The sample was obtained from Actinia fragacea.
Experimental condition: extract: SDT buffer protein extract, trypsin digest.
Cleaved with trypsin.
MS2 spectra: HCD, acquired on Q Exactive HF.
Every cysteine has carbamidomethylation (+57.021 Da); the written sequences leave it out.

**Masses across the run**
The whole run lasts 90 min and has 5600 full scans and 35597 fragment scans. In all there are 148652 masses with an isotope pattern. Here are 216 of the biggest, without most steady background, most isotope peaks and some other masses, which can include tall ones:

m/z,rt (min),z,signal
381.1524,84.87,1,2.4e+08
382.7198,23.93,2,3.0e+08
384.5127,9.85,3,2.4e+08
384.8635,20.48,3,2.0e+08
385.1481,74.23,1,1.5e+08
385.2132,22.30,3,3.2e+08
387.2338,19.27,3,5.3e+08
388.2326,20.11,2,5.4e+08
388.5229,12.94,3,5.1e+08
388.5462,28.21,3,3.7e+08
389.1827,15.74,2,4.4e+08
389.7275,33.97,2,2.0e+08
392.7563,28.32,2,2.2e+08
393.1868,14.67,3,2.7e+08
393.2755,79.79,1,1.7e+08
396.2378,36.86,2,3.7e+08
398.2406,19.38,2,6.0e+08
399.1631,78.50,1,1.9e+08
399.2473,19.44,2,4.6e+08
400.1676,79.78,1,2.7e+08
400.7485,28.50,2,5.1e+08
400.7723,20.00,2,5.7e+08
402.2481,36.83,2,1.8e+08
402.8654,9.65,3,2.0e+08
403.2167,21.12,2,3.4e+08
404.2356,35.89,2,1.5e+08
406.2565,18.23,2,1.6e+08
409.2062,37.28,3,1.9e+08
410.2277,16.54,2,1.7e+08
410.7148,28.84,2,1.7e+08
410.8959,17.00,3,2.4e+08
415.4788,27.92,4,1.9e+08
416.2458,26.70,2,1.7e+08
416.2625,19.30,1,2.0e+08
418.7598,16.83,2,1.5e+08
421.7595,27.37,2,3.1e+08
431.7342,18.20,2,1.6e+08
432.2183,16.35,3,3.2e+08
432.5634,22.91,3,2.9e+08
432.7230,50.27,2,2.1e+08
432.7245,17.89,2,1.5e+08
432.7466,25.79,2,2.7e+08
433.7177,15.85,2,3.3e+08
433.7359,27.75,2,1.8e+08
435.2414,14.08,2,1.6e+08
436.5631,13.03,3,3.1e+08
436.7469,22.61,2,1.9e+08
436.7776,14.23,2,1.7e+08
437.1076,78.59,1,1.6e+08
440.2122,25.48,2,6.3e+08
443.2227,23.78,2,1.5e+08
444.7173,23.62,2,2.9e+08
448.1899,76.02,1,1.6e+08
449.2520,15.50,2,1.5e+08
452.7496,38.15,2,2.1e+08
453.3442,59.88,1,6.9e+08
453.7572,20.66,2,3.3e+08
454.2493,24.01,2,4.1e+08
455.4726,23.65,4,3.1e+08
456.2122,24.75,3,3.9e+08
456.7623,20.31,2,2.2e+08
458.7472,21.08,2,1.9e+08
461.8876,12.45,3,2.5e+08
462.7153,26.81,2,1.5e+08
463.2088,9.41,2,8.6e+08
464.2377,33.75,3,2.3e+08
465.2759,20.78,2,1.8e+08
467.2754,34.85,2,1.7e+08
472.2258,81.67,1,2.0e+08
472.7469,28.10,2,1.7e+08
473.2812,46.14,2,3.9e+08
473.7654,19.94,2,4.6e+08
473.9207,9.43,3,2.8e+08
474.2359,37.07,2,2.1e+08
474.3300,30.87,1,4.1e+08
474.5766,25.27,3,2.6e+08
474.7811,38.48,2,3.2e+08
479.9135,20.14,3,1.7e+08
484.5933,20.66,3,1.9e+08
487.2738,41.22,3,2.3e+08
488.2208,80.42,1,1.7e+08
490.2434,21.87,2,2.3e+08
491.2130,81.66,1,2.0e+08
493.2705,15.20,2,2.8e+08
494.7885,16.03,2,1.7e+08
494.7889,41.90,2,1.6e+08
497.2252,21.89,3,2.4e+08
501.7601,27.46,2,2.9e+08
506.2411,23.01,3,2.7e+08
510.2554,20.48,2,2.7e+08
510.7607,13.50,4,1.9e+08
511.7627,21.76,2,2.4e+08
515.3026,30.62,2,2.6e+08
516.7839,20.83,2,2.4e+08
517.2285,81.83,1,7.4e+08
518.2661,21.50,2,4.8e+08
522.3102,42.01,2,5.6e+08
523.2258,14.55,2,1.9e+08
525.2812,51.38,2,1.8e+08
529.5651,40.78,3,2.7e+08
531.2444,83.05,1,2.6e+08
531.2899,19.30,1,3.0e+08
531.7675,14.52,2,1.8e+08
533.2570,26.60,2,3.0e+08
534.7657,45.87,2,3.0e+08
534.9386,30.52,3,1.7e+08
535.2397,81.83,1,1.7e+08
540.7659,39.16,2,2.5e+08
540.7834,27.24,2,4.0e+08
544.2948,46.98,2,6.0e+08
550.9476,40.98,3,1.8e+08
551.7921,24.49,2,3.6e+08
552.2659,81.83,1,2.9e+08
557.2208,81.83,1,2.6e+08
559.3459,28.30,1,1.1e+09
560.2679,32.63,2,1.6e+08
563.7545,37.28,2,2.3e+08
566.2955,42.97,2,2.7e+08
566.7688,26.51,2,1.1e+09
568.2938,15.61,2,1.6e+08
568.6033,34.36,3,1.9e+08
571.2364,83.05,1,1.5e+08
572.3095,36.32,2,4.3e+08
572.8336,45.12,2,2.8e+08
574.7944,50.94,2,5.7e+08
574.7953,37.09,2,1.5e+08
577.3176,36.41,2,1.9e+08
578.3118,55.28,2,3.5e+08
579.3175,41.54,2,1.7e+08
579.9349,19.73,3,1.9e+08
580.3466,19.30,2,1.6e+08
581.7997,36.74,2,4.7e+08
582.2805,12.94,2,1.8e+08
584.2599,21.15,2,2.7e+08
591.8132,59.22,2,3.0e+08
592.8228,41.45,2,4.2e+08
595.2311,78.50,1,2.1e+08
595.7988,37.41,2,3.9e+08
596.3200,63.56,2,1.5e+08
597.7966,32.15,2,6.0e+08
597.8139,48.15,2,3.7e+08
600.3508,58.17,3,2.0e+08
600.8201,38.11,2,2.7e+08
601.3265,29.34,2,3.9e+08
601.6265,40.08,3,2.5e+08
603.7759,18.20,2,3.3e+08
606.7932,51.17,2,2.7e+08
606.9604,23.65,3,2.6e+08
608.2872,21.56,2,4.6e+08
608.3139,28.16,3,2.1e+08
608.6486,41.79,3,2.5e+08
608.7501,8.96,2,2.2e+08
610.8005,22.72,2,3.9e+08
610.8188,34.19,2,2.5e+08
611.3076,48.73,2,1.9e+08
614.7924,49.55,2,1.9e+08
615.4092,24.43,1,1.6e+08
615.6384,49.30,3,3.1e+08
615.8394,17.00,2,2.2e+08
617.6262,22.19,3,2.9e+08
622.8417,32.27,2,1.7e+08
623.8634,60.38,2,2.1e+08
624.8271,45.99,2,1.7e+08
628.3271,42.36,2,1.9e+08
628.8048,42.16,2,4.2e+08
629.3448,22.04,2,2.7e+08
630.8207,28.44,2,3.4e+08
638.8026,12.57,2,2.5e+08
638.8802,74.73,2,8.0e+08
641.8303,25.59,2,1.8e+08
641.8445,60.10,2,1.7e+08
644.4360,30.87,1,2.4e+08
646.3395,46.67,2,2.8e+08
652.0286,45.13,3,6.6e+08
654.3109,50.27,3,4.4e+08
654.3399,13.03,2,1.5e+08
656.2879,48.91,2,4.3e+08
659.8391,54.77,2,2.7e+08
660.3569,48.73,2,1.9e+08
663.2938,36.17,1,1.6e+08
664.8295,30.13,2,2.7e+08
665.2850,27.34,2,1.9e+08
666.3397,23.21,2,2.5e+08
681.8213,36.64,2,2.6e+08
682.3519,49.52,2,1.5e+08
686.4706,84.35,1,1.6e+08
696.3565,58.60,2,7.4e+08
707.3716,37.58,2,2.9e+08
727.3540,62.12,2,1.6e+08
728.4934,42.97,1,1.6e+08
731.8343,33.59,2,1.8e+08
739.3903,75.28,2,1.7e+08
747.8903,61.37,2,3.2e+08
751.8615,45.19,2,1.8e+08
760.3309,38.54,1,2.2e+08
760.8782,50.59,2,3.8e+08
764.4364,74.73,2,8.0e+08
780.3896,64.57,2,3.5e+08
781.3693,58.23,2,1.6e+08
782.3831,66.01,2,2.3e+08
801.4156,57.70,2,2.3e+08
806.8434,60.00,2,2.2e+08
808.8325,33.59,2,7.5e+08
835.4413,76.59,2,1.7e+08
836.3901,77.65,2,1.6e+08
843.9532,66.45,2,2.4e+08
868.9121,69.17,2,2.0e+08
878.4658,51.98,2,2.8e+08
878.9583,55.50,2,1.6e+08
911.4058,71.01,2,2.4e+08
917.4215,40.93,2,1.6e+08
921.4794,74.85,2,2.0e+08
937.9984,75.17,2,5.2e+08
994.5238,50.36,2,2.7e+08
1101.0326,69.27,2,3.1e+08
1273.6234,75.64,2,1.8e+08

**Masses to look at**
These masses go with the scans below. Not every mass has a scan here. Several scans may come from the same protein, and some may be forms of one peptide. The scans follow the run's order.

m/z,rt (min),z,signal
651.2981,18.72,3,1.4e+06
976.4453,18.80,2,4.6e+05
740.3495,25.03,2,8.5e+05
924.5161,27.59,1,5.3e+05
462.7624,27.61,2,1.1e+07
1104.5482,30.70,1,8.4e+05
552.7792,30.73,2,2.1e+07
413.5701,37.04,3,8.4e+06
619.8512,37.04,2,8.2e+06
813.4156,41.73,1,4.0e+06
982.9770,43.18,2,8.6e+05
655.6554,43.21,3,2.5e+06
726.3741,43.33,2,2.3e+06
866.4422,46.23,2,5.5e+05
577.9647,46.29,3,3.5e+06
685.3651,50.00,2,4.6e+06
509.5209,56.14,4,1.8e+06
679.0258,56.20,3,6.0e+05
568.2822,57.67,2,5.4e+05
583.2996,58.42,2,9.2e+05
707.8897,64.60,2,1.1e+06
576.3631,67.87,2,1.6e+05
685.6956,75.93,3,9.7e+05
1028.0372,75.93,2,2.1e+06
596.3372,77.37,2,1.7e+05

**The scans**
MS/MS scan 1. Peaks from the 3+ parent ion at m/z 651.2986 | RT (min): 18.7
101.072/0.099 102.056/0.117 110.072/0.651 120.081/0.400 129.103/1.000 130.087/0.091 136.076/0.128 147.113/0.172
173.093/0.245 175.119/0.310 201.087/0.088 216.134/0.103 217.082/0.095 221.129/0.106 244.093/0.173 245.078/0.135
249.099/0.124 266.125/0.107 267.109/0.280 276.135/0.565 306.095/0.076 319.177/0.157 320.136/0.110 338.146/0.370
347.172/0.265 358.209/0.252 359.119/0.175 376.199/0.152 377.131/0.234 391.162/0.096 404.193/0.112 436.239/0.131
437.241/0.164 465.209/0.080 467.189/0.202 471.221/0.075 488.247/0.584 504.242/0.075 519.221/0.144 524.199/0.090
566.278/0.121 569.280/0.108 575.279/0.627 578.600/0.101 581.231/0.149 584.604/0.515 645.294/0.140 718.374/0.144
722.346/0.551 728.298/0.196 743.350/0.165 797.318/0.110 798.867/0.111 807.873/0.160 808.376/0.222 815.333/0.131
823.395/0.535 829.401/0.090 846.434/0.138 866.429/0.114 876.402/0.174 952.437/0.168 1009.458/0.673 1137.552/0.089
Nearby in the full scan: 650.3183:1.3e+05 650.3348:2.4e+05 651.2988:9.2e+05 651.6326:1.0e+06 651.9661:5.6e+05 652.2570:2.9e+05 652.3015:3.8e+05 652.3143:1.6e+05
Interpretation: AEHENFSKGETFSPSER
Reliability: confident, 99%
Runners-up: none
From: Uncharacterized protein LOC116294664 isoform X1 (LOC116294664, A0A6P8HZX9, Actinia tenebrosa)
Assigned peaks: 1009.458 y9 | 110.072 Imm-H | 575.279 y5 | 488.247 y4 | 722.346 y6 | 823.395 y7 | 584.604 y15 3+ | 120.081 Imm-F | 338.146 b3 | 175.119 y1 | 267.109 internal-EH | 173.093 a2 | 808.376 y14 2+ 13C | 467.189 b4 | 728.298 b6 | 876.402 y15 2+ | 244.093 internal-EN | 952.437 y8 | 743.350 y13 2+ | 807.873 y14 2+ | 581.231 b5 | 645.294 prec-H2O 3+ | 815.333 b7 | 249.099 internal-EH-H2O | 102.056 Imm-E | 798.867 y14-H2O 2+ | 797.318 b7-H2O | 320.136 b3-H2O | 569.280 y10 2+ | 216.134 internal-SK | 391.162 internal-ENF | 217.082 internal-SE | 1137.552 y10 | 201.087 b2 | 471.221 y4-NH3

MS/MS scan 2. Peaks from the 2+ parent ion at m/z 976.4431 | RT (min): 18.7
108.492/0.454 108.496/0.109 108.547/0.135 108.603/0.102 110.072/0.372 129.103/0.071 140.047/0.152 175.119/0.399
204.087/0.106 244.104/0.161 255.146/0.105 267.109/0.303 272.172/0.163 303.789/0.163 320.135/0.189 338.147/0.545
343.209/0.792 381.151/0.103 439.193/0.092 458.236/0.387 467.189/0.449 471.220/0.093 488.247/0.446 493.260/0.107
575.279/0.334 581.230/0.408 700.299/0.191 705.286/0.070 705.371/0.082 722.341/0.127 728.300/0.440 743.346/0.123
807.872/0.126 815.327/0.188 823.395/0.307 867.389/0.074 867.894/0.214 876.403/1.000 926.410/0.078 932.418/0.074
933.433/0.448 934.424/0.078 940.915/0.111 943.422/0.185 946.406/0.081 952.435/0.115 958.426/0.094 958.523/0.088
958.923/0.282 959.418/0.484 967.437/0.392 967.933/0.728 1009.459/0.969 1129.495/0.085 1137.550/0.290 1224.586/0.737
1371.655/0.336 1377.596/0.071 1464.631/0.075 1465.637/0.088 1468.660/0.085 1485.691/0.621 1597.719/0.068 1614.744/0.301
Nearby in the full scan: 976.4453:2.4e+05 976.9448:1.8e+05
The same neutral mass as scan 1, in a different charge state and at about the same time. Recurring here: that scan's y6, y7, y8, y9, y10, y13 2+, y14 2+ and y15 2+.
Interpretation: AEHENFSKGETFSPSER
Reliability: confident, 99%
Runners-up: none
From: Uncharacterized protein LOC116294664 isoform X1 (LOC116294664, A0A6P8HZX9, Actinia tenebrosa)
Assigned peaks: 876.403 y15 2+ | 1009.459 y9 | 1224.586 y11 | 967.933 prec-NH3 2+ | 1485.691 y13 | 338.147 b3 | 467.189 b4 | 488.247 y4 | 728.300 b6 | 581.230 b5 | 175.119 y1 | 967.437 prec-H2O 2+ | 110.072 Imm-H | 1371.655 y12 | 575.279 y5 | 823.395 y7 | 267.109 internal-EH | 1614.744 y14 | 1137.550 y10 | 867.894 y15-NH3 2+ | 320.135 b3-H2O | 815.327 b7 | 943.422 b8 | 722.341 y6 | 807.872 y14 2+ | 743.346 y13 2+ | 952.435 y8 | 940.915 y16 2+ | 381.151 internal-HEN | 471.220 y4-NH3 | 439.193 a4 | 1465.637 b13 13C | 1129.495 b10 | 1468.660 y13-NH3 | 934.424 y8-H2O | 926.410 b8-NH3 | 1464.631 b13 | 867.389 y15-H2O 2+ | 932.418 y16-NH3 2+ | 1377.596 b12 | 1597.719 y14-NH3

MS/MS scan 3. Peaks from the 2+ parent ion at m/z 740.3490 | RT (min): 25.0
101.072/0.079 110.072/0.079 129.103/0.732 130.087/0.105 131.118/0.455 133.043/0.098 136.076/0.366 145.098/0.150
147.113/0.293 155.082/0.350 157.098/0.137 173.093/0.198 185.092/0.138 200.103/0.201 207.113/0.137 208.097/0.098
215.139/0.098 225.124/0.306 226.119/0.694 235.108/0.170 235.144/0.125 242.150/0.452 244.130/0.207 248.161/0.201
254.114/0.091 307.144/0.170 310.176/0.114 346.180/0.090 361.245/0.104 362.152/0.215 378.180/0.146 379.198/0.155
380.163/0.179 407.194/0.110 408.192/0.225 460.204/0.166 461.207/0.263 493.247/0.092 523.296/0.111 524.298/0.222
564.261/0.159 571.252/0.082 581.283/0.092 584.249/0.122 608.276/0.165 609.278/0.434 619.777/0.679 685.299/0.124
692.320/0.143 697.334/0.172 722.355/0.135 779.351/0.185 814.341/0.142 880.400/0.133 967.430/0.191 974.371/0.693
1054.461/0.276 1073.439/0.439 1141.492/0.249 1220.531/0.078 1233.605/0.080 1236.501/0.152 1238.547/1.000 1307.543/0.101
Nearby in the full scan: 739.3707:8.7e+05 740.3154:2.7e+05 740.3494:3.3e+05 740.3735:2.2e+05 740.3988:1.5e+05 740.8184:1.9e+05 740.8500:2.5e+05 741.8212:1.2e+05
Interpretation: LQPSSSTSGAWCAK
Reliability: confident, 99%
Runners-up: none
From: Uncharacterized protein LOC116296722 (LOC116296722, A0A6P8HZ03, Actinia tenebrosa)
Assigned peaks: 1238.547 y12 | 129.103 y1-H2O | 619.777 y12 2+ | 242.150 b2 | 225.124 b2-NH3 | 147.113 y1 | 1054.461 y10 | 1141.492 y11 | 967.430 y9 | 779.351 y7 | 460.204 internal-PSSST | 564.261 y4 | 378.180 y3 | 692.320 y6 | 880.400 y8 | 130.087 y1-NH3 | 133.043 Imm-C(cam) | 571.252 y11 2+ | 101.072 Imm-Q | 1220.531 y12-H2O
Another precursor seems to contribute: ATAYVCENYTCK/2 at m/z 740.32, with 173.093 b2 | 244.130 b3 | 307.144 y2 | 407.194 b4 | 408.192 y3 | 685.299 y5 | 814.341 y6 | 974.371 y7 | 1073.439 y8 | 1236.501 y9 | 1307.543 y10

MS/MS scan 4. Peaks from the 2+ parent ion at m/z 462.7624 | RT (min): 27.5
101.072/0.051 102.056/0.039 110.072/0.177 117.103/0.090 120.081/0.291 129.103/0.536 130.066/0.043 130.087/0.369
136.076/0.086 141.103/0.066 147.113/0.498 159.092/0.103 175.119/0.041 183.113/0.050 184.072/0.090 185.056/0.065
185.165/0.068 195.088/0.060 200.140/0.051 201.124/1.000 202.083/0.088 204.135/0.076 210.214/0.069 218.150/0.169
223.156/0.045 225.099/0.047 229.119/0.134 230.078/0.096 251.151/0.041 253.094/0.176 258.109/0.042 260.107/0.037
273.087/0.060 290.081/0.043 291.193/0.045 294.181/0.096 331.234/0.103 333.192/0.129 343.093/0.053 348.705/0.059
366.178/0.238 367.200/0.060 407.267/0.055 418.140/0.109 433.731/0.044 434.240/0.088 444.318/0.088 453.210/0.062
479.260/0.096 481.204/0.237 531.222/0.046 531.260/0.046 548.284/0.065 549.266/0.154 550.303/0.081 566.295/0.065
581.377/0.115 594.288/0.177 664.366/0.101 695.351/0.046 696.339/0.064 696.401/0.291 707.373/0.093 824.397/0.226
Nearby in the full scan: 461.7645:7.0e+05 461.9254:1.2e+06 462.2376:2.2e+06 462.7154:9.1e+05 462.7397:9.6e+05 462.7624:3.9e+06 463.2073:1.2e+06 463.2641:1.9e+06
Interpretation: DIDHILAK
Reliability: confident, 99%
Runners-up: none
From: Uncharacterized protein LOC116294664 isoform X1 (LOC116294664, A0A6P8HZX9, Actinia tenebrosa)
Assigned peaks: 201.124 a2 | 129.103 y1-H2O | 147.113 y1 | 130.087 y1-NH3 | 696.401 y6 | 366.178 internal-IDH | 481.204 b4 | 594.288 b5 | 110.072 Imm-H | 253.094 internal-DH | 218.150 y2 | 229.119 b2 | 581.377 y5 | 331.234 y3 | 479.260 internal-IDHI | 707.373 b6 | 444.318 y4 | 566.295 a5 | 453.210 a4 | 348.705 y6 2+ | 200.140 y2-H2O | 225.099 internal-DH-CO | 223.156 internal-HI-CO | 291.193 y5 2+ | 251.151 internal-HI

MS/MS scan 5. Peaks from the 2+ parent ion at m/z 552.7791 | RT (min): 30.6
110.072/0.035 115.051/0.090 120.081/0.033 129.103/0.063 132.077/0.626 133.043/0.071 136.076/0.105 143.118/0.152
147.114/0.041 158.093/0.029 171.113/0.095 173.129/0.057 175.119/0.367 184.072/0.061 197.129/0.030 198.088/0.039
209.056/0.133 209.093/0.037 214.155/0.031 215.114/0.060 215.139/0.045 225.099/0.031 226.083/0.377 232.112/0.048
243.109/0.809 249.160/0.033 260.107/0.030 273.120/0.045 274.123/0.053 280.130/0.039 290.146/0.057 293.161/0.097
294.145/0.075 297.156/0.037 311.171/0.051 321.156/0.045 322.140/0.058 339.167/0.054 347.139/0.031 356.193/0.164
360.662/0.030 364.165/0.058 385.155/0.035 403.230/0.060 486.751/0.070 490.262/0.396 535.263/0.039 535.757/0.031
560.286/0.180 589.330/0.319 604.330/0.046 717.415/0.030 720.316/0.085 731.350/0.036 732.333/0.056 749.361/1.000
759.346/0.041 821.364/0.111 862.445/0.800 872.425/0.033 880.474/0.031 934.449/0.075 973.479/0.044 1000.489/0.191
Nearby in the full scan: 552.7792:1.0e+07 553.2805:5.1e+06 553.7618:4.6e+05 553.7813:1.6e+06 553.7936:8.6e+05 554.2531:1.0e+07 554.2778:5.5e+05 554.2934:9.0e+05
Interpretation: NQICVSLDR
Reliability: confident, 99%
Runners-up: none
From: Uncharacterized protein LOC116294664 isoform X1 (LOC116294664, A0A6P8HZX9, Actinia tenebrosa)
Assigned peaks: 749.361 y6 | 243.109 b2 | 862.445 y7 | 490.262 y4 | 226.083 b2-NH3 | 175.119 y1 | 589.330 y5 | 356.193 b3 | 133.043 Imm-C(cam) | 486.751 y8-H2O 2+ | 403.230 y3 | 215.114 a2 | 290.146 y2 | 732.333 y6-NH3 | 339.167 b3-NH3 | 274.123 internal-IC | 232.112 internal-CV-CO | 273.120 y2-NH3 | 973.479 y8-NH3 | 731.350 y6-H2O | 225.099 b2-H2O | 347.139 internal-CVS | 260.107 internal-CV | 158.093 y1-NH3

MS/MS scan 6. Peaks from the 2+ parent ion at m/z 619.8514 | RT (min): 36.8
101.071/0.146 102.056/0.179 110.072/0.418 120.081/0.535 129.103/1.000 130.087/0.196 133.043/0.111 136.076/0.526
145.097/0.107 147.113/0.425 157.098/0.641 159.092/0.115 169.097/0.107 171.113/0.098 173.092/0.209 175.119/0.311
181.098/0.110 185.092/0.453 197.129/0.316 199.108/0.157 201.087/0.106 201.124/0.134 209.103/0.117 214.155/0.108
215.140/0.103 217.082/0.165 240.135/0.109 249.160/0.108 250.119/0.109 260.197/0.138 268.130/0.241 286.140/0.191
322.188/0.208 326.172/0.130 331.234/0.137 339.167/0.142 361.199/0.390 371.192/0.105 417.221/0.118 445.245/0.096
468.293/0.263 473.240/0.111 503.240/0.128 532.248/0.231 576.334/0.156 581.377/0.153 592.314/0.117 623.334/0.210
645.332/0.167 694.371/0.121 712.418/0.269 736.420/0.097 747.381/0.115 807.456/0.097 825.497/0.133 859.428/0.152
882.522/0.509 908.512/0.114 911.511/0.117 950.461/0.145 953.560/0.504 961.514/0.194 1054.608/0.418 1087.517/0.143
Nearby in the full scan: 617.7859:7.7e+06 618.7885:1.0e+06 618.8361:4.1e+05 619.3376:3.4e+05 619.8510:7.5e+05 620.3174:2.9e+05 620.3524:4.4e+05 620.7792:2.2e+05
Interpretation: SPTAGLMLHALK
Reliability: confident, 99%
Runners-up: none
From: Uncharacterized protein LOC116294664 isoform X1 (LOC116294664, A0A6P8HZX9, Actinia tenebrosa)
Assigned peaks: 129.103 y1-H2O | 157.098 a2 | 882.522 y8 | 953.560 y9 | 185.092 b2 | 147.113 y1 | 110.072 Imm-H | 1054.608 y10 | 712.418 y6 | 468.293 y4 | 268.130 b3-H2O | 322.188 internal-LHA | 130.087 y1-NH3 | 286.140 b3 | 576.334 y11 2+ | 581.377 y5 | 339.167 b4-H2O | 260.197 y2 | 331.234 y3 | 825.497 y7

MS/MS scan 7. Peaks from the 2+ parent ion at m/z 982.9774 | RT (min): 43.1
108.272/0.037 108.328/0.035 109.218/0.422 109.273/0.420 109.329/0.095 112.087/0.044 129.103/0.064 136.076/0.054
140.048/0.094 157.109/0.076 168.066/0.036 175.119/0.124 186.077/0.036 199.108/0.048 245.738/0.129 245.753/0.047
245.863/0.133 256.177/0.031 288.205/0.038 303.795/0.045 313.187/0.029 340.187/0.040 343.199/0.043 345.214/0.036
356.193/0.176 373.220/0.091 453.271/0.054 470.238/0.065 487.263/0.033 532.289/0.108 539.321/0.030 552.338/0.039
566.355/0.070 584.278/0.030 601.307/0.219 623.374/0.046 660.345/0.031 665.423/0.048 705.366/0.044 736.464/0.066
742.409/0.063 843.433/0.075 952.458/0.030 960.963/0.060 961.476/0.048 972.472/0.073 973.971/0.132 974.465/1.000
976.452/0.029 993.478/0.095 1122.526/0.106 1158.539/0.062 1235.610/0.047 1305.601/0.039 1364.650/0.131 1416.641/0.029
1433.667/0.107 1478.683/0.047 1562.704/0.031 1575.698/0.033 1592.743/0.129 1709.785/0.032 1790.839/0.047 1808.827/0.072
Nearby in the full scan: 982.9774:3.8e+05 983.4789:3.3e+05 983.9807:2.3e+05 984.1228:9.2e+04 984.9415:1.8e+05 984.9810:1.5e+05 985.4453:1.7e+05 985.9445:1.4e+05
Interpretation: RVFEQFGEELENNPTR
Reliability: confident, 99%
Runners-up: none
From: Uncharacterized protein LOC116294664 isoform X1 (LOC116294664, A0A6P8HZX9, Actinia tenebrosa)
Assigned peaks: 974.465 prec-NH3 2+ | 601.307 y5 | 356.193 y3-NH3 | 973.971 prec-H2O 2+ | 1364.650 b11 | 1592.743 b13 | 175.119 y1 | 532.289 b4 | 1433.667 y12 | 1122.526 b9 | 993.478 b8 | 373.220 y3 | 157.109 y1-H2O | 843.433 y7 | 972.472 y8 | 1808.827 y15 | 470.238 y4-NH3 | 1158.539 y10 | 199.108 internal-PT | 1235.610 b10 | 1790.839 b15 | 1478.683 b12 | 112.087 Imm-R-NH3 | 1305.601 y11 | 487.263 y4 | 1575.698 b13-NH3 | 1709.785 y14 | 256.177 b2 | 660.345 b5 | 1562.704 y13 | 584.278 y5-NH3 | 1416.641 y12-NH3 | 976.452 b8-NH3

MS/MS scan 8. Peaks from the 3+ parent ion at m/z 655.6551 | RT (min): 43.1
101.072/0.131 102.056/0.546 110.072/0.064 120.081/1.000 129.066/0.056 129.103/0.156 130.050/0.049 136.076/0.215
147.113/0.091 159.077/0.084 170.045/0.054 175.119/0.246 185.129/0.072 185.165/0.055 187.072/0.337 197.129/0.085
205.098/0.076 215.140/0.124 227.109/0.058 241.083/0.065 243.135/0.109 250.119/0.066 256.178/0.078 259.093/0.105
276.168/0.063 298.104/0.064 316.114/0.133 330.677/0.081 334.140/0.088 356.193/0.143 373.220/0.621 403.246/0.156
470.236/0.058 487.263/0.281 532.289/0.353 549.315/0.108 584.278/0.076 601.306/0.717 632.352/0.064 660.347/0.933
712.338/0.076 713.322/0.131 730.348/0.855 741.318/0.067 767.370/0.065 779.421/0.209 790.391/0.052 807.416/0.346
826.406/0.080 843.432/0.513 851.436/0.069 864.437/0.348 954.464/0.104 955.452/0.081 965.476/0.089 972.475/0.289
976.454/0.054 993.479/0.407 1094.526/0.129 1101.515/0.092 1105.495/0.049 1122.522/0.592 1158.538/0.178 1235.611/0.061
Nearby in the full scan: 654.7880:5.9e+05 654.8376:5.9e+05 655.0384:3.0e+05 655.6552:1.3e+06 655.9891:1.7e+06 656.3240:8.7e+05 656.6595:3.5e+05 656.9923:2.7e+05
Same neutral mass as scan 7, in a different charge state and at about the same time. Shared peaks include that scan's b10, y1, y3, y4, y5, y7, y8 and y10.
Interpretation: RVFEQFGEELENNPTR
Reliability: confident, 99%
Runners-up: none
From: Uncharacterized protein LOC116294664 isoform X1 (LOC116294664, A0A6P8HZX9, Actinia tenebrosa)
Assigned peaks: 120.081 Imm-F | 660.347 b5 | 730.348 y6 | 601.306 y5 | 373.220 y3 | 1122.522 b9 | 102.056 Imm-E | 843.432 y7 | 993.479 b8 | 532.289 b4 | 864.437 b7 | 807.416 b6 | 187.072 internal-GE | 972.475 y8 | 487.263 y4 | 175.119 y1 | 779.421 a6 | 1158.538 y10 | 403.246 b3 | 356.193 y3-NH3 | 316.114 internal-GEE | 101.072 Imm-Q | 713.322 y6-NH3 | 1094.526 a9 | 215.140 internal-EL-CO | 243.135 internal-EL | 259.093 internal-EE | 954.464 y8-H2O | 1101.515 y9 | 334.140 internal-FGE | 159.077 internal-GE-CO | 955.452 y8-NH3 | 330.677 b5 2+ | 826.406 y7-NH3 | 256.178 b2 | 205.098 internal-FG | 712.338 y6-H2O | 584.278 y5-NH3 | 241.083 internal-EE-H2O | 632.352 a5 | 298.104 internal-GEE-H2O | 276.168 y2 | 1235.611 b10 | 470.236 y4-NH3 | 976.454 b8-NH3 | 790.391 b6-NH3 | 1105.495 b9-NH3

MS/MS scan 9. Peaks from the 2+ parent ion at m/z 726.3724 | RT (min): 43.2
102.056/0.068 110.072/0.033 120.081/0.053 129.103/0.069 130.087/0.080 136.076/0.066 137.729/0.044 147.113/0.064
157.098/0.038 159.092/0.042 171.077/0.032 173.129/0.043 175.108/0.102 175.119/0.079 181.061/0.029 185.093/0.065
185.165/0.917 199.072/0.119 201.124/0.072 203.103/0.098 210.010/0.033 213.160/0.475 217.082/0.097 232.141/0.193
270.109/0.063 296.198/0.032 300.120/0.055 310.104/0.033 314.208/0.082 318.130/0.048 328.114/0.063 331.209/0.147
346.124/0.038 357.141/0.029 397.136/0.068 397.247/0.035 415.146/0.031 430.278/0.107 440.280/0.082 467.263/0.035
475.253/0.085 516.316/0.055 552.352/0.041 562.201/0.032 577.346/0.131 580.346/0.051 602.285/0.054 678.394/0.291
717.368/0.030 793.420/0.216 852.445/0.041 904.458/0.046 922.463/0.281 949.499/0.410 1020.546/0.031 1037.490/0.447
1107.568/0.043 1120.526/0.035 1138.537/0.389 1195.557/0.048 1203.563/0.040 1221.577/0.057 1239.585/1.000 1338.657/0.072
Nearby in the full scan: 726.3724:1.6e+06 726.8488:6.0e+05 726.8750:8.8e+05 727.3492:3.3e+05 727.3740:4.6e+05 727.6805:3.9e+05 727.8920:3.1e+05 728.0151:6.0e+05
Interpretation: IVTTDEDTFVVGR
Reliability: confident, 99%
Runners-up: none
From: Uncharacterized protein LOC116294664 isoform X1 (LOC116294664, A0A6P8HZX9, Actinia tenebrosa)
Assigned peaks: 1239.585 y11 | 185.165 a2 | 213.160 b2 | 1037.490 y9 | 1138.537 y10 | 678.394 y6 | 922.463 y8 | 793.420 y7 | 232.141 y2 | 331.209 y3 | 577.346 y5 | 199.072 internal-TD-H2O | 430.278 y4 | 175.108 internal-TT-CO | 203.103 internal-TT | 217.082 internal-TD | 314.208 b3 | 175.119 y1 | 1338.657 y12 | 201.124 internal-VT | 129.103 internal-VG-CO | 102.056 Imm-E | 185.093 internal-TT-H2O | 328.114 internal-TDE-H2O | 1221.577 y11-H2O | 300.120 internal-TTD-H2O | 120.081 Imm-F | 318.130 internal-TTD | 904.458 y8-H2O | 173.129 internal-VT-CO | 346.124 internal-TDE | 157.098 internal-VG | 397.247 b4-H2O | 1120.526 y10-H2O | 296.198 b3-H2O | 717.368 prec-H2O 2+

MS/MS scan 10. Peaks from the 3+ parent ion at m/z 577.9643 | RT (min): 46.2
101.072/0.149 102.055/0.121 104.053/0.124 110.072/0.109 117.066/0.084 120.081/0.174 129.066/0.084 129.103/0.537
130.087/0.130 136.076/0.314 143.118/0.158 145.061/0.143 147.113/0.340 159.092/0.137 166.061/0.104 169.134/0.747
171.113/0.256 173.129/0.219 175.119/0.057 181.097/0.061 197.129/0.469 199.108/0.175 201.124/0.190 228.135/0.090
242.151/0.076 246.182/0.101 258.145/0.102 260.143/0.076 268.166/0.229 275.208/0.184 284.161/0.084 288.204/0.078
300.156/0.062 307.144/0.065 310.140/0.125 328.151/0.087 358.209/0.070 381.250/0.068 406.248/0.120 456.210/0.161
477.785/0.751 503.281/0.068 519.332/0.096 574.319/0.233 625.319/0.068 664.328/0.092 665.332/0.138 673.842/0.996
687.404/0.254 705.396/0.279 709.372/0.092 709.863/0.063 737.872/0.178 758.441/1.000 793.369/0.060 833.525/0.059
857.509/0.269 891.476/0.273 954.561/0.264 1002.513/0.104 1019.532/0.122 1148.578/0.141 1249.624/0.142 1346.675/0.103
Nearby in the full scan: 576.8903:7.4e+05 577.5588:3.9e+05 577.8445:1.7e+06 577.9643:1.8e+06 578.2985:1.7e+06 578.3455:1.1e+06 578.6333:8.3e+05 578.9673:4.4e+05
Interpretation: SGIGAPTEQWGEIMKK
Reliability: confident, 99%
Runners-up: none
From: Uncharacterized protein LOC116290039 (LOC116290039, A0A6P8H8X8, Actinia tenebrosa)
Assigned peaks: 673.842 y11 2+ | 129.103 y1-H2O | 147.113 y1 | 705.396 y6 | 891.476 y7 | 275.208 y2 | 737.872 y13 2+ | 456.210 internal-PTEQ | 101.072 Imm-Q | 145.061 b2 | 1249.624 y10 | 1148.578 y9 | 665.332 y11-NH3 2+ | 159.092 Imm-W | 130.087 y1-NH3 | 310.140 internal-PTE-H2O | 104.053 Imm-M | 1019.532 y8 | 102.055 Imm-E | 406.248 y3 | 1002.513 y8-NH3 | 1346.675 y11 | 258.145 b3 | 519.332 y4 | 228.135 internal-GIG | 328.151 internal-PTE | 117.066 a2 | 242.151 internal-IGA | 625.319 y10 2+ | 300.156 internal-GEI
Another precursor seems to contribute: LSPVALAQEVK/2 at m/z 577.84, with 201.124 b2 | 246.182 y2 | 503.281 y4 | 574.319 y5 | 687.404 y6 | 758.441 y7 | 857.509 y8 | 954.561 y9

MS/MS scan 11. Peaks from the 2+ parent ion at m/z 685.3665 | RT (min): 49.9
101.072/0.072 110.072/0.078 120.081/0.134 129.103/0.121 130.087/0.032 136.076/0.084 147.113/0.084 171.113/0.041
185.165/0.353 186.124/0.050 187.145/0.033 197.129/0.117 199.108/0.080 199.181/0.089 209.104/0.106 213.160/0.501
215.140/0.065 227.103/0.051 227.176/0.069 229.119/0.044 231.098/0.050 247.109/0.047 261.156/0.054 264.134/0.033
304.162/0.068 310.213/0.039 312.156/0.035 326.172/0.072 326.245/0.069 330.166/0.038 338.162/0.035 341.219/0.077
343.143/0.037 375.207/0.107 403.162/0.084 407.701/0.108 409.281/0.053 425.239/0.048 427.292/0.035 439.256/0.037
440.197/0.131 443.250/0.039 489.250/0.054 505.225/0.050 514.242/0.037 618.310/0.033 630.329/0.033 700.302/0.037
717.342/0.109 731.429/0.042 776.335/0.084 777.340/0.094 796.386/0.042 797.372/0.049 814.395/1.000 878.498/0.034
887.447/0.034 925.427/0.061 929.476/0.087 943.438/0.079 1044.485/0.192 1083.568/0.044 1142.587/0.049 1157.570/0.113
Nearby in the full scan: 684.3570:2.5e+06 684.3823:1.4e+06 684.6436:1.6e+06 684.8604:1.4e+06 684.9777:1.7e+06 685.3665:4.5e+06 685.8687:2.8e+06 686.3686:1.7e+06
Interpretation: VLLTEPPMNPMK
Reliability: confident, 99%
Runners-up: none
From: Actin-related protein 2 (LOC116289565, A0A6P8HB76, Actinia tenebrosa)
Assigned peaks: 814.395 y7 | 213.160 b2 | 185.165 a2 | 1044.485 y9 | 440.197 internal-PPMN | 129.103 y1-H2O | 197.129 internal-LT-H2O | 1157.570 y10 | 717.342 y6 | 407.701 y7 2+ | 375.207 y3 | 199.181 internal-LL-CO | 147.113 y1 | 199.108 internal-EP-CO | 943.438 y8 | 227.176 internal-LL | 326.245 b3 | 215.140 internal-LT | 925.427 y8-H2O | 489.250 y4 | 409.281 b4-H2O | 227.103 internal-EP | 231.098 internal-TE | 797.372 y7-NH3 | 343.143 internal-PMN | 427.292 b4 | 187.145 internal-LT-CO | 130.087 y1-NH3

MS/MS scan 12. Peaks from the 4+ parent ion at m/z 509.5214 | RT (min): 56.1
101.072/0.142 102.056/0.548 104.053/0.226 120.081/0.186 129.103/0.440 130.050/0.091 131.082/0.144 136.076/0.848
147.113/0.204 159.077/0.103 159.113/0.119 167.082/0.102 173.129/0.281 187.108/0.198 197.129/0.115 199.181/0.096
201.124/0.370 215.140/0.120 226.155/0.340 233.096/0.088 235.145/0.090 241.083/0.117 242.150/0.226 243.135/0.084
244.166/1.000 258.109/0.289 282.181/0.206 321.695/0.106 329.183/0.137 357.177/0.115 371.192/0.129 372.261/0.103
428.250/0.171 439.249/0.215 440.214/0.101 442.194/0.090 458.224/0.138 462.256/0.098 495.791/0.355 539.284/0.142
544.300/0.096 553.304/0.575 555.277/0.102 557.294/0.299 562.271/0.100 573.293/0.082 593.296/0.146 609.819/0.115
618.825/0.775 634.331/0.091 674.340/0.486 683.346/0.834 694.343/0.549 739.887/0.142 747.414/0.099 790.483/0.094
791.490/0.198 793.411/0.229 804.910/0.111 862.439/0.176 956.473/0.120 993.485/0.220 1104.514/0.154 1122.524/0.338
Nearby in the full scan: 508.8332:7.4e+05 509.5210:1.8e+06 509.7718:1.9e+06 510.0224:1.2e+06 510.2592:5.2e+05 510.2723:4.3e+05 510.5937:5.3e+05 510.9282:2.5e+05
Interpretation: VSIQEIEMDIYRGEKPK
Reliability: confident, 99%
Runners-up: none
From: Uncharacterized protein LOC116294664 isoform X1 (LOC116294664, A0A6P8HZX9, Actinia tenebrosa)
Assigned peaks: 244.166 y2 | 136.076 Imm-Y | 683.346 y11 2+ | 618.825 y10 2+ | 553.304 y9 2+ | 102.056 Imm-E | 674.340 y11-H2O 2+ | 129.103 y1-H2O | 201.124 internal-SI | 495.791 y8 2+ | 226.155 y2-H2O | 557.294 b5 | 258.109 internal-QE | 173.129 internal-SI-CO | 104.053 Imm-M | 242.150 y4-H2O 2+ | 439.249 y7 2+ | 282.181 b3-H2O | 147.113 y1 | 187.108 b2 | 428.250 b4 | 101.072 Imm-Q | 739.887 y12 2+ | 539.284 b5-H2O | 458.224 internal-SIQE | 329.183 internal-SIQ | 371.192 internal-IQE | 215.140 internal-EI-CO | 159.113 a2 | 609.819 y10-H2O 2+ | 372.261 y3 | 544.300 y9-H2O 2+ | 243.135 internal-EI

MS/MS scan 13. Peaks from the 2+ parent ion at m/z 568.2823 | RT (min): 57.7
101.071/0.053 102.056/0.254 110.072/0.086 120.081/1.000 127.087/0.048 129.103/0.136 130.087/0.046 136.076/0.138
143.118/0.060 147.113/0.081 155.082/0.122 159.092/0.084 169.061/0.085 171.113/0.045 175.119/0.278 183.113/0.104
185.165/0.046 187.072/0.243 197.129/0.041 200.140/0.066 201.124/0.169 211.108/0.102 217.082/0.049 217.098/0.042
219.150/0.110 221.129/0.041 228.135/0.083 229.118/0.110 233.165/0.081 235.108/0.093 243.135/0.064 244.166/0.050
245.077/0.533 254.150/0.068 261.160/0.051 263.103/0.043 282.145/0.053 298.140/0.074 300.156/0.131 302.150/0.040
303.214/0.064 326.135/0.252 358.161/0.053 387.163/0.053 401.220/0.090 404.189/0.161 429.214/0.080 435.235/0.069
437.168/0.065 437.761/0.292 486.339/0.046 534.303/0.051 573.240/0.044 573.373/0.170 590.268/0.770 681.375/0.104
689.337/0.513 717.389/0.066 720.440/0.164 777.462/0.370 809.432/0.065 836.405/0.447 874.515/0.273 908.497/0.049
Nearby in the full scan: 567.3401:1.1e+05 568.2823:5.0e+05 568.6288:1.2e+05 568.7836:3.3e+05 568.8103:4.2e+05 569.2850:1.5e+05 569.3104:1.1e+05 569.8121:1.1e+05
Interpretation: EGLFVWNDR
Reliability: confident, 99%
Runners-up: none
From: Uncharacterized protein LOC116296722 (LOC116296722, A0A6P8HZ03, Actinia tenebrosa)
Assigned peaks: 120.081 Imm-F | 590.268 y4 | 689.337 y5 | 836.405 y6 | 175.119 y1 | 102.056 a1 | 187.072 b2 | 404.189 y3 | 300.156 b3 | 169.061 b2-H2O | 159.092 Imm-W | 233.165 internal-LF-CO | 429.214 b4-H2O | 143.118 internal-GL-CO | 387.163 y3-NH3 | 282.145 b3-H2O | 261.160 internal-LF | 171.113 internal-GL | 573.240 y4-NH3

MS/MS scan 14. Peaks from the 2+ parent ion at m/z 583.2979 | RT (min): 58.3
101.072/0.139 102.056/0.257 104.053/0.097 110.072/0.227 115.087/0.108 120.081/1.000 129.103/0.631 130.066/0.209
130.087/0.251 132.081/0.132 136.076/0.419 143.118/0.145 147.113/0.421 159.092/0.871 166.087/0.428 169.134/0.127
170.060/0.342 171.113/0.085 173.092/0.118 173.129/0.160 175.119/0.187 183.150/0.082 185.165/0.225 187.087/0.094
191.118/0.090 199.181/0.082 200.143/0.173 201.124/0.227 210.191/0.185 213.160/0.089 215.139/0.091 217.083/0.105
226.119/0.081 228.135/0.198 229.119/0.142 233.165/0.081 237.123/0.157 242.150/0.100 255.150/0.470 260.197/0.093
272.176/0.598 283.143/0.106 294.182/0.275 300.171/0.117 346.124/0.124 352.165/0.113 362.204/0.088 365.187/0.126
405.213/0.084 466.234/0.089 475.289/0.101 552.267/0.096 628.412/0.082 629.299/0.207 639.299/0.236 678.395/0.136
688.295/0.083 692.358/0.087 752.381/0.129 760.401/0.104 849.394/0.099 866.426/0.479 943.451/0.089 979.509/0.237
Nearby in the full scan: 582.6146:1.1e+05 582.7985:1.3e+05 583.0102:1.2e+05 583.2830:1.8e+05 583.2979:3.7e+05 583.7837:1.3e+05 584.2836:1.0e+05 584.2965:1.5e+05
Interpretation: WLNLSEEFK
Reliability: confident, 99%
Runners-up: none
From: Uncharacterized protein LOC116294664 isoform X1 (LOC116294664, A0A6P8HZX9, Actinia tenebrosa)
Assigned peaks: 120.081 Imm-F | 159.092 Imm-W | 129.103 y1-H2O | 272.176 a2 | 866.426 y7 | 147.113 y1 | 294.182 y2 | 102.056 Imm-E | 130.087 y1-NH3 | 979.509 y8 | 639.299 y5 | 752.381 y6 | 346.124 internal-SEE | 300.171 b2 | 849.394 y7-NH3 | 552.267 y4 | 405.213 y3-H2O

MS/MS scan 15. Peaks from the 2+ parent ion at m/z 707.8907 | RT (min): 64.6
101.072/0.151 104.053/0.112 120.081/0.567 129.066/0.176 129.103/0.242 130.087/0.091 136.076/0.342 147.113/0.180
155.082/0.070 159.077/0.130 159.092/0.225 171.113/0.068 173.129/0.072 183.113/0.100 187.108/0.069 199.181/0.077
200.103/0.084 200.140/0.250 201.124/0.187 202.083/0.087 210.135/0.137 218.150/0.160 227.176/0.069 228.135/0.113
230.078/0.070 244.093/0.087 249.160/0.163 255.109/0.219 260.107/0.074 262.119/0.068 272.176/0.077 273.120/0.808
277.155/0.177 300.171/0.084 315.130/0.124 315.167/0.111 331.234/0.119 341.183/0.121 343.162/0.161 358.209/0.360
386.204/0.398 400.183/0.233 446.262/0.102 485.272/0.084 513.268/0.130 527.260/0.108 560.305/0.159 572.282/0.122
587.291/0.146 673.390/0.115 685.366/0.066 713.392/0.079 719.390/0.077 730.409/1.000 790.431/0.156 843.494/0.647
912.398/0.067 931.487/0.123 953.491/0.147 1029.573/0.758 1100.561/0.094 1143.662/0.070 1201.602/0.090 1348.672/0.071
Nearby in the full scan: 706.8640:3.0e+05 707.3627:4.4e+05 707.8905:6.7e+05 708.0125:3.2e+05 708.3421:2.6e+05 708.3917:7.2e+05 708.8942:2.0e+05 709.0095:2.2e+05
Interpretation: ASNIWLGLNDIAK
Reliability: confident, 99%
Runners-up: none
From: Uncharacterized protein LOC116296722 (LOC116296722, A0A6P8HZ03, Actinia tenebrosa)
Assigned peaks: 730.409 y7 | 273.120 b3 | 1029.573 y9 | 843.494 y8 | 386.204 b4 | 358.209 a4 | 200.140 y2-H2O | 129.103 y1-H2O | 400.183 internal-GLND | 159.092 Imm-W | 255.109 b3-H2O | 201.124 y2-NH3 | 147.113 y1 | 343.162 internal-LND | 218.150 y2 | 560.305 y5 | 159.077 b2 | 572.282 b5 | 331.234 y3 | 673.390 y6 | 228.135 internal-NI | 315.167 internal-SNI | 446.262 y4 | 130.087 y1-NH3 | 202.083 internal-SN | 300.171 internal-IW | 272.176 internal-IW-CO | 230.078 internal-ND | 171.113 internal-LG | 685.366 b6

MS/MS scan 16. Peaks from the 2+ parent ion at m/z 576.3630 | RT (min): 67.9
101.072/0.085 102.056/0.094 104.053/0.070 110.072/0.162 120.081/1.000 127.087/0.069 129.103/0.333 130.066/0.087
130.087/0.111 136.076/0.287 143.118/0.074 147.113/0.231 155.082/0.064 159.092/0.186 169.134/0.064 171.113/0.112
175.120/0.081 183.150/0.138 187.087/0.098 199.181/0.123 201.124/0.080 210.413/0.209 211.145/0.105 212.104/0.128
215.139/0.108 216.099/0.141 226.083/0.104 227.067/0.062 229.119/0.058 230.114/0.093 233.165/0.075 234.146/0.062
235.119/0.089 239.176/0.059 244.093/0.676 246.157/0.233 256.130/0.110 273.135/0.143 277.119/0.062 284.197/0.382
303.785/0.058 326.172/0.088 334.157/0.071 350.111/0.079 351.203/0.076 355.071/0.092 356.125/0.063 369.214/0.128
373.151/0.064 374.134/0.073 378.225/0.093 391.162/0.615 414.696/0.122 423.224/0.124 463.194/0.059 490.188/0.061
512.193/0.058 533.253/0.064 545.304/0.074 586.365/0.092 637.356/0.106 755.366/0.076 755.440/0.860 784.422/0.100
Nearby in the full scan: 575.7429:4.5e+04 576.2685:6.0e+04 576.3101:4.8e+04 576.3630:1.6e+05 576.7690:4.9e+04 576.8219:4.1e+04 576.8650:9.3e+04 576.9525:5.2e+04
Interpretation: LGLIPIIADAR
Reliability: confident, 98%
Runners-up: none
From: DNA-directed RNA polymerases I and III subunit RPAC1 (LOC116308735, A0A6P8JFD7, Actinia tenebrosa)
Assigned peaks: 755.440 y7 | 284.197 b3 | 246.157 y2 | 171.113 b2 | 378.225 y7 2+ | 175.120 y1 | 545.304 y5 | 143.118 a2

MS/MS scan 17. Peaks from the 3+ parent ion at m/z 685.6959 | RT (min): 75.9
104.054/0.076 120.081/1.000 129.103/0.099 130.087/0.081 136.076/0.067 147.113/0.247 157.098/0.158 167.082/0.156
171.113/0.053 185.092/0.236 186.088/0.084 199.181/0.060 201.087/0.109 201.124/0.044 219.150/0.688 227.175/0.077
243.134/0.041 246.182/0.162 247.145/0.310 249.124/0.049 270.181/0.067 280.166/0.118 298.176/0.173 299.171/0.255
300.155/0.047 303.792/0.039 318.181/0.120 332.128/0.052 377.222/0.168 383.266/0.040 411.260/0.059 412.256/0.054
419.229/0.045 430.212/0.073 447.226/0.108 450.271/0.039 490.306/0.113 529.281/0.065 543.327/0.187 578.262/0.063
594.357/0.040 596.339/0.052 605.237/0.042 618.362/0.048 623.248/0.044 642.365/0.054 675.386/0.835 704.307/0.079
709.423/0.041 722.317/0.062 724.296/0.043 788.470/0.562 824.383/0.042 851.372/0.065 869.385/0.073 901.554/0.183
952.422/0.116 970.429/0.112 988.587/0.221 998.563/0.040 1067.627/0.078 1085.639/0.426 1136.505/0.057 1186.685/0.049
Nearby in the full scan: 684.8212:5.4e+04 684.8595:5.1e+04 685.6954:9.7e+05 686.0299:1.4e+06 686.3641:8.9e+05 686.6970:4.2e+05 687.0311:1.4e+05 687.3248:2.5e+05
Interpretation: FVAEMGSFTPSILGQLMVK
Reliability: confident, 99%
Runners-up: none
From: Uncharacterized protein LOC116294664 isoform X1 (LOC116294664, A0A6P8HZX9, Actinia tenebrosa)
Assigned peaks: 120.081 Imm-F | 675.386 y6 | 219.150 a2 | 788.470 y7 | 1085.639 y10 | 247.145 b2 | 299.171 internal-LGQ | 147.113 y1 | 185.092 internal-PS | 988.587 y9 | 543.327 y10 2+ | 901.554 y8 | 298.176 internal-PSI | 377.222 y3 | 246.182 y2 | 157.098 internal-PS-CO | 167.082 internal-PS-H2O | 318.181 b3 | 280.166 internal-PSI-H2O | 952.422 b9-H2O | 490.306 y4 | 970.429 b9 | 201.087 internal-AE | 447.226 b4 | 129.103 y1-H2O | 186.088 internal-GQ | 130.087 y1-NH3 | 704.307 b7-H2O | 1067.627 y10-H2O | 227.175 internal-IL | 104.054 Imm-M | 869.385 b8 | 430.212 internal-GQLM | 851.372 b8-H2O | 578.262 b5 | 722.317 b7 | 199.181 internal-IL-CO | 411.260 internal-PSIL | 1136.505 b11-H2O | 412.256 internal-ILGQ | 171.113 internal-VA | 332.128 internal-AEM | 596.339 internal-PSILGQ | 1186.685 y11 | 249.124 internal-FT | 618.362 y5 | 300.155 internal-VAE | 419.229 a4 | 201.124 internal-SI

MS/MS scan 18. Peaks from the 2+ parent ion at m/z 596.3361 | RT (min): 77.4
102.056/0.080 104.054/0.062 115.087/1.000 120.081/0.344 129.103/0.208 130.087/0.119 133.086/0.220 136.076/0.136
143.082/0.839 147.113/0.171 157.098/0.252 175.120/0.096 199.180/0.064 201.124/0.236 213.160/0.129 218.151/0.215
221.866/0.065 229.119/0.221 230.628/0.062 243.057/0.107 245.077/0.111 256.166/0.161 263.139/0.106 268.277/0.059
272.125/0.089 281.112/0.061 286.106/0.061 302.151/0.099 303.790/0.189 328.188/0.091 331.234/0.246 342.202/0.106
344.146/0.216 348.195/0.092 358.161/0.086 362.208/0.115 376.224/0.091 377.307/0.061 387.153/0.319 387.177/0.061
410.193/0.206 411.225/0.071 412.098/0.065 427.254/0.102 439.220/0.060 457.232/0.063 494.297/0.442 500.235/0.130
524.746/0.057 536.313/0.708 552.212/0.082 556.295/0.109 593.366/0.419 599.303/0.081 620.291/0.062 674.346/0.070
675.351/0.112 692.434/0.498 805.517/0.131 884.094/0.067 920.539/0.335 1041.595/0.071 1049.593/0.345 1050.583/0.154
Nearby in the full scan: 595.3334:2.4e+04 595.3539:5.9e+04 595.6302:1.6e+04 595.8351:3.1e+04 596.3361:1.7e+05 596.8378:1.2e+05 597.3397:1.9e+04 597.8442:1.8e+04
Interpretation: (+43.01)-VEDLVVYLAK
Reliability: probable, 90%
Runners-up: none
From: Uncharacterized protein LOC116294664 isoform X1 (LOC116294664, A0A6P8HZX9, Actinia tenebrosa)
Assigned peaks: 115.087 a1 | 143.082 b1 | 692.434 y6 | 494.297 y4 | 593.366 y5 | 1049.593 y9 | 920.539 y8 | 387.153 b3 | 331.234 y3 | 201.124 y2-NH3 | 229.119 internal-DL | 218.151 y2 | 129.103 y1-H2O | 147.113 y1 | 136.076 Imm-Y | 805.517 y7 | 500.235 b4 | 213.160 internal-LV | 130.087 y1-NH3 | 362.208 internal-VVY | 245.077 internal-ED | 263.139 internal-VY | 427.254 internal-DLVV | 348.195 internal-YLA | 328.188 internal-DLV | 376.224 internal-VYL | 272.125 b2 | 358.161 internal-EDL | 599.303 b5 | 102.056 Imm-E | 457.232 internal-EDLV

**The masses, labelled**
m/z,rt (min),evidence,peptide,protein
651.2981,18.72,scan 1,AEHENFSKGETFSPSER,Uncharacterized protein LOC116294664 isoform X1 (A0A6P8HZX9)
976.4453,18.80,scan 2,AEHENFSKGETFSPSER,Uncharacterized protein LOC116294664 isoform X1 (A0A6P8HZX9)
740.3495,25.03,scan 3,LQPSSSTSGAWCAK,Uncharacterized protein LOC116296722 (A0A6P8HZ03)
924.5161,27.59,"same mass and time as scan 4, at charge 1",DIDHILAK,Uncharacterized protein LOC116294664 isoform X1 (A0A6P8HZX9)
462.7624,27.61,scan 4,DIDHILAK,Uncharacterized protein LOC116294664 isoform X1 (A0A6P8HZX9)
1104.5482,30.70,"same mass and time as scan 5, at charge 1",NQICVSLDR,Uncharacterized protein LOC116294664 isoform X1 (A0A6P8HZX9)
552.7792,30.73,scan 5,NQICVSLDR,Uncharacterized protein LOC116294664 isoform X1 (A0A6P8HZX9)
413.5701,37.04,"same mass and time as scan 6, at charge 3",SPTAGLMLHALK,Uncharacterized protein LOC116294664 isoform X1 (A0A6P8HZX9)
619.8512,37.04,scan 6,SPTAGLMLHALK,Uncharacterized protein LOC116294664 isoform X1 (A0A6P8HZX9)
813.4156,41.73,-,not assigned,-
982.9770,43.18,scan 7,RVFEQFGEELENNPTR,Uncharacterized protein LOC116294664 isoform X1 (A0A6P8HZX9)
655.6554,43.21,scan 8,RVFEQFGEELENNPTR,Uncharacterized protein LOC116294664 isoform X1 (A0A6P8HZX9)
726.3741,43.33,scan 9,IVTTDEDTFVVGR,Uncharacterized protein LOC116294664 isoform X1 (A0A6P8HZX9)
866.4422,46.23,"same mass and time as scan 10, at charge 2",SGIGAPTEQWGEIMKK,Uncharacterized protein LOC116290039 (A0A6P8H8X8)
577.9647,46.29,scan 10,SGIGAPTEQWGEIMKK,Uncharacterized protein LOC116290039 (A0A6P8H8X8)
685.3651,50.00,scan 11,VLLTEPPMNPMK,Actin-related protein 2 (A0A6P8HB76)
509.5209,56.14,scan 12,VSIQEIEMDIYRGEKPK,Uncharacterized protein LOC116294664 isoform X1 (A0A6P8HZX9)
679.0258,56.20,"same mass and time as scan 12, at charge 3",VSIQEIEMDIYRGEKPK,Uncharacterized protein LOC116294664 isoform X1 (A0A6P8HZX9)
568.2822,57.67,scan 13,EGLFVWNDR,Uncharacterized protein LOC116296722 (A0A6P8HZ03)
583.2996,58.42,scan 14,WLNLSEEFK,Uncharacterized protein LOC116294664 isoform X1 (A0A6P8HZX9)
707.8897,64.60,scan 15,ASNIWLGLNDIAK,Uncharacterized protein LOC116296722 (A0A6P8HZ03)
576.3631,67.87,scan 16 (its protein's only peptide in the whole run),LGLIPIIADAR,DNA-directed RNA polymerases I and III subunit RPAC1 (A0A6P8JFD7) (rests on one peptide)
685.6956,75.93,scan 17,FVAEMGSFTPSILGQLMVK,Uncharacterized protein LOC116294664 isoform X1 (A0A6P8HZX9)
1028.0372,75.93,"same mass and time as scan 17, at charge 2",FVAEMGSFTPSILGQLMVK,Uncharacterized protein LOC116294664 isoform X1 (A0A6P8HZX9)
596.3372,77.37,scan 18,(+43.01)-VEDLVVYLAK,Uncharacterized protein LOC116294664 isoform X1 (A0A6P8HZX9)

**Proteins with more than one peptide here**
- Scans 1, 2, 4, 5, 6, 7, 8, 9, 12, 14, 17 and 18: 10 peptides of Uncharacterized protein LOC116294664 isoform X1 (LOC116294664, A0A6P8HZX9, Actinia tenebrosa). These scans cover residues 170-182, 268-284, 312-320, 331-339, 343-359, 406-424, 443-458, 557-568, 576-585 and 605-612 of its 626 residues.
- Scans 3, 13 and 15: 3 peptides of Uncharacterized protein LOC116296722 (LOC116296722, A0A6P8HZ03, Actinia tenebrosa). These scans cover residues 371-392 and 485-498 of its 2756 residues.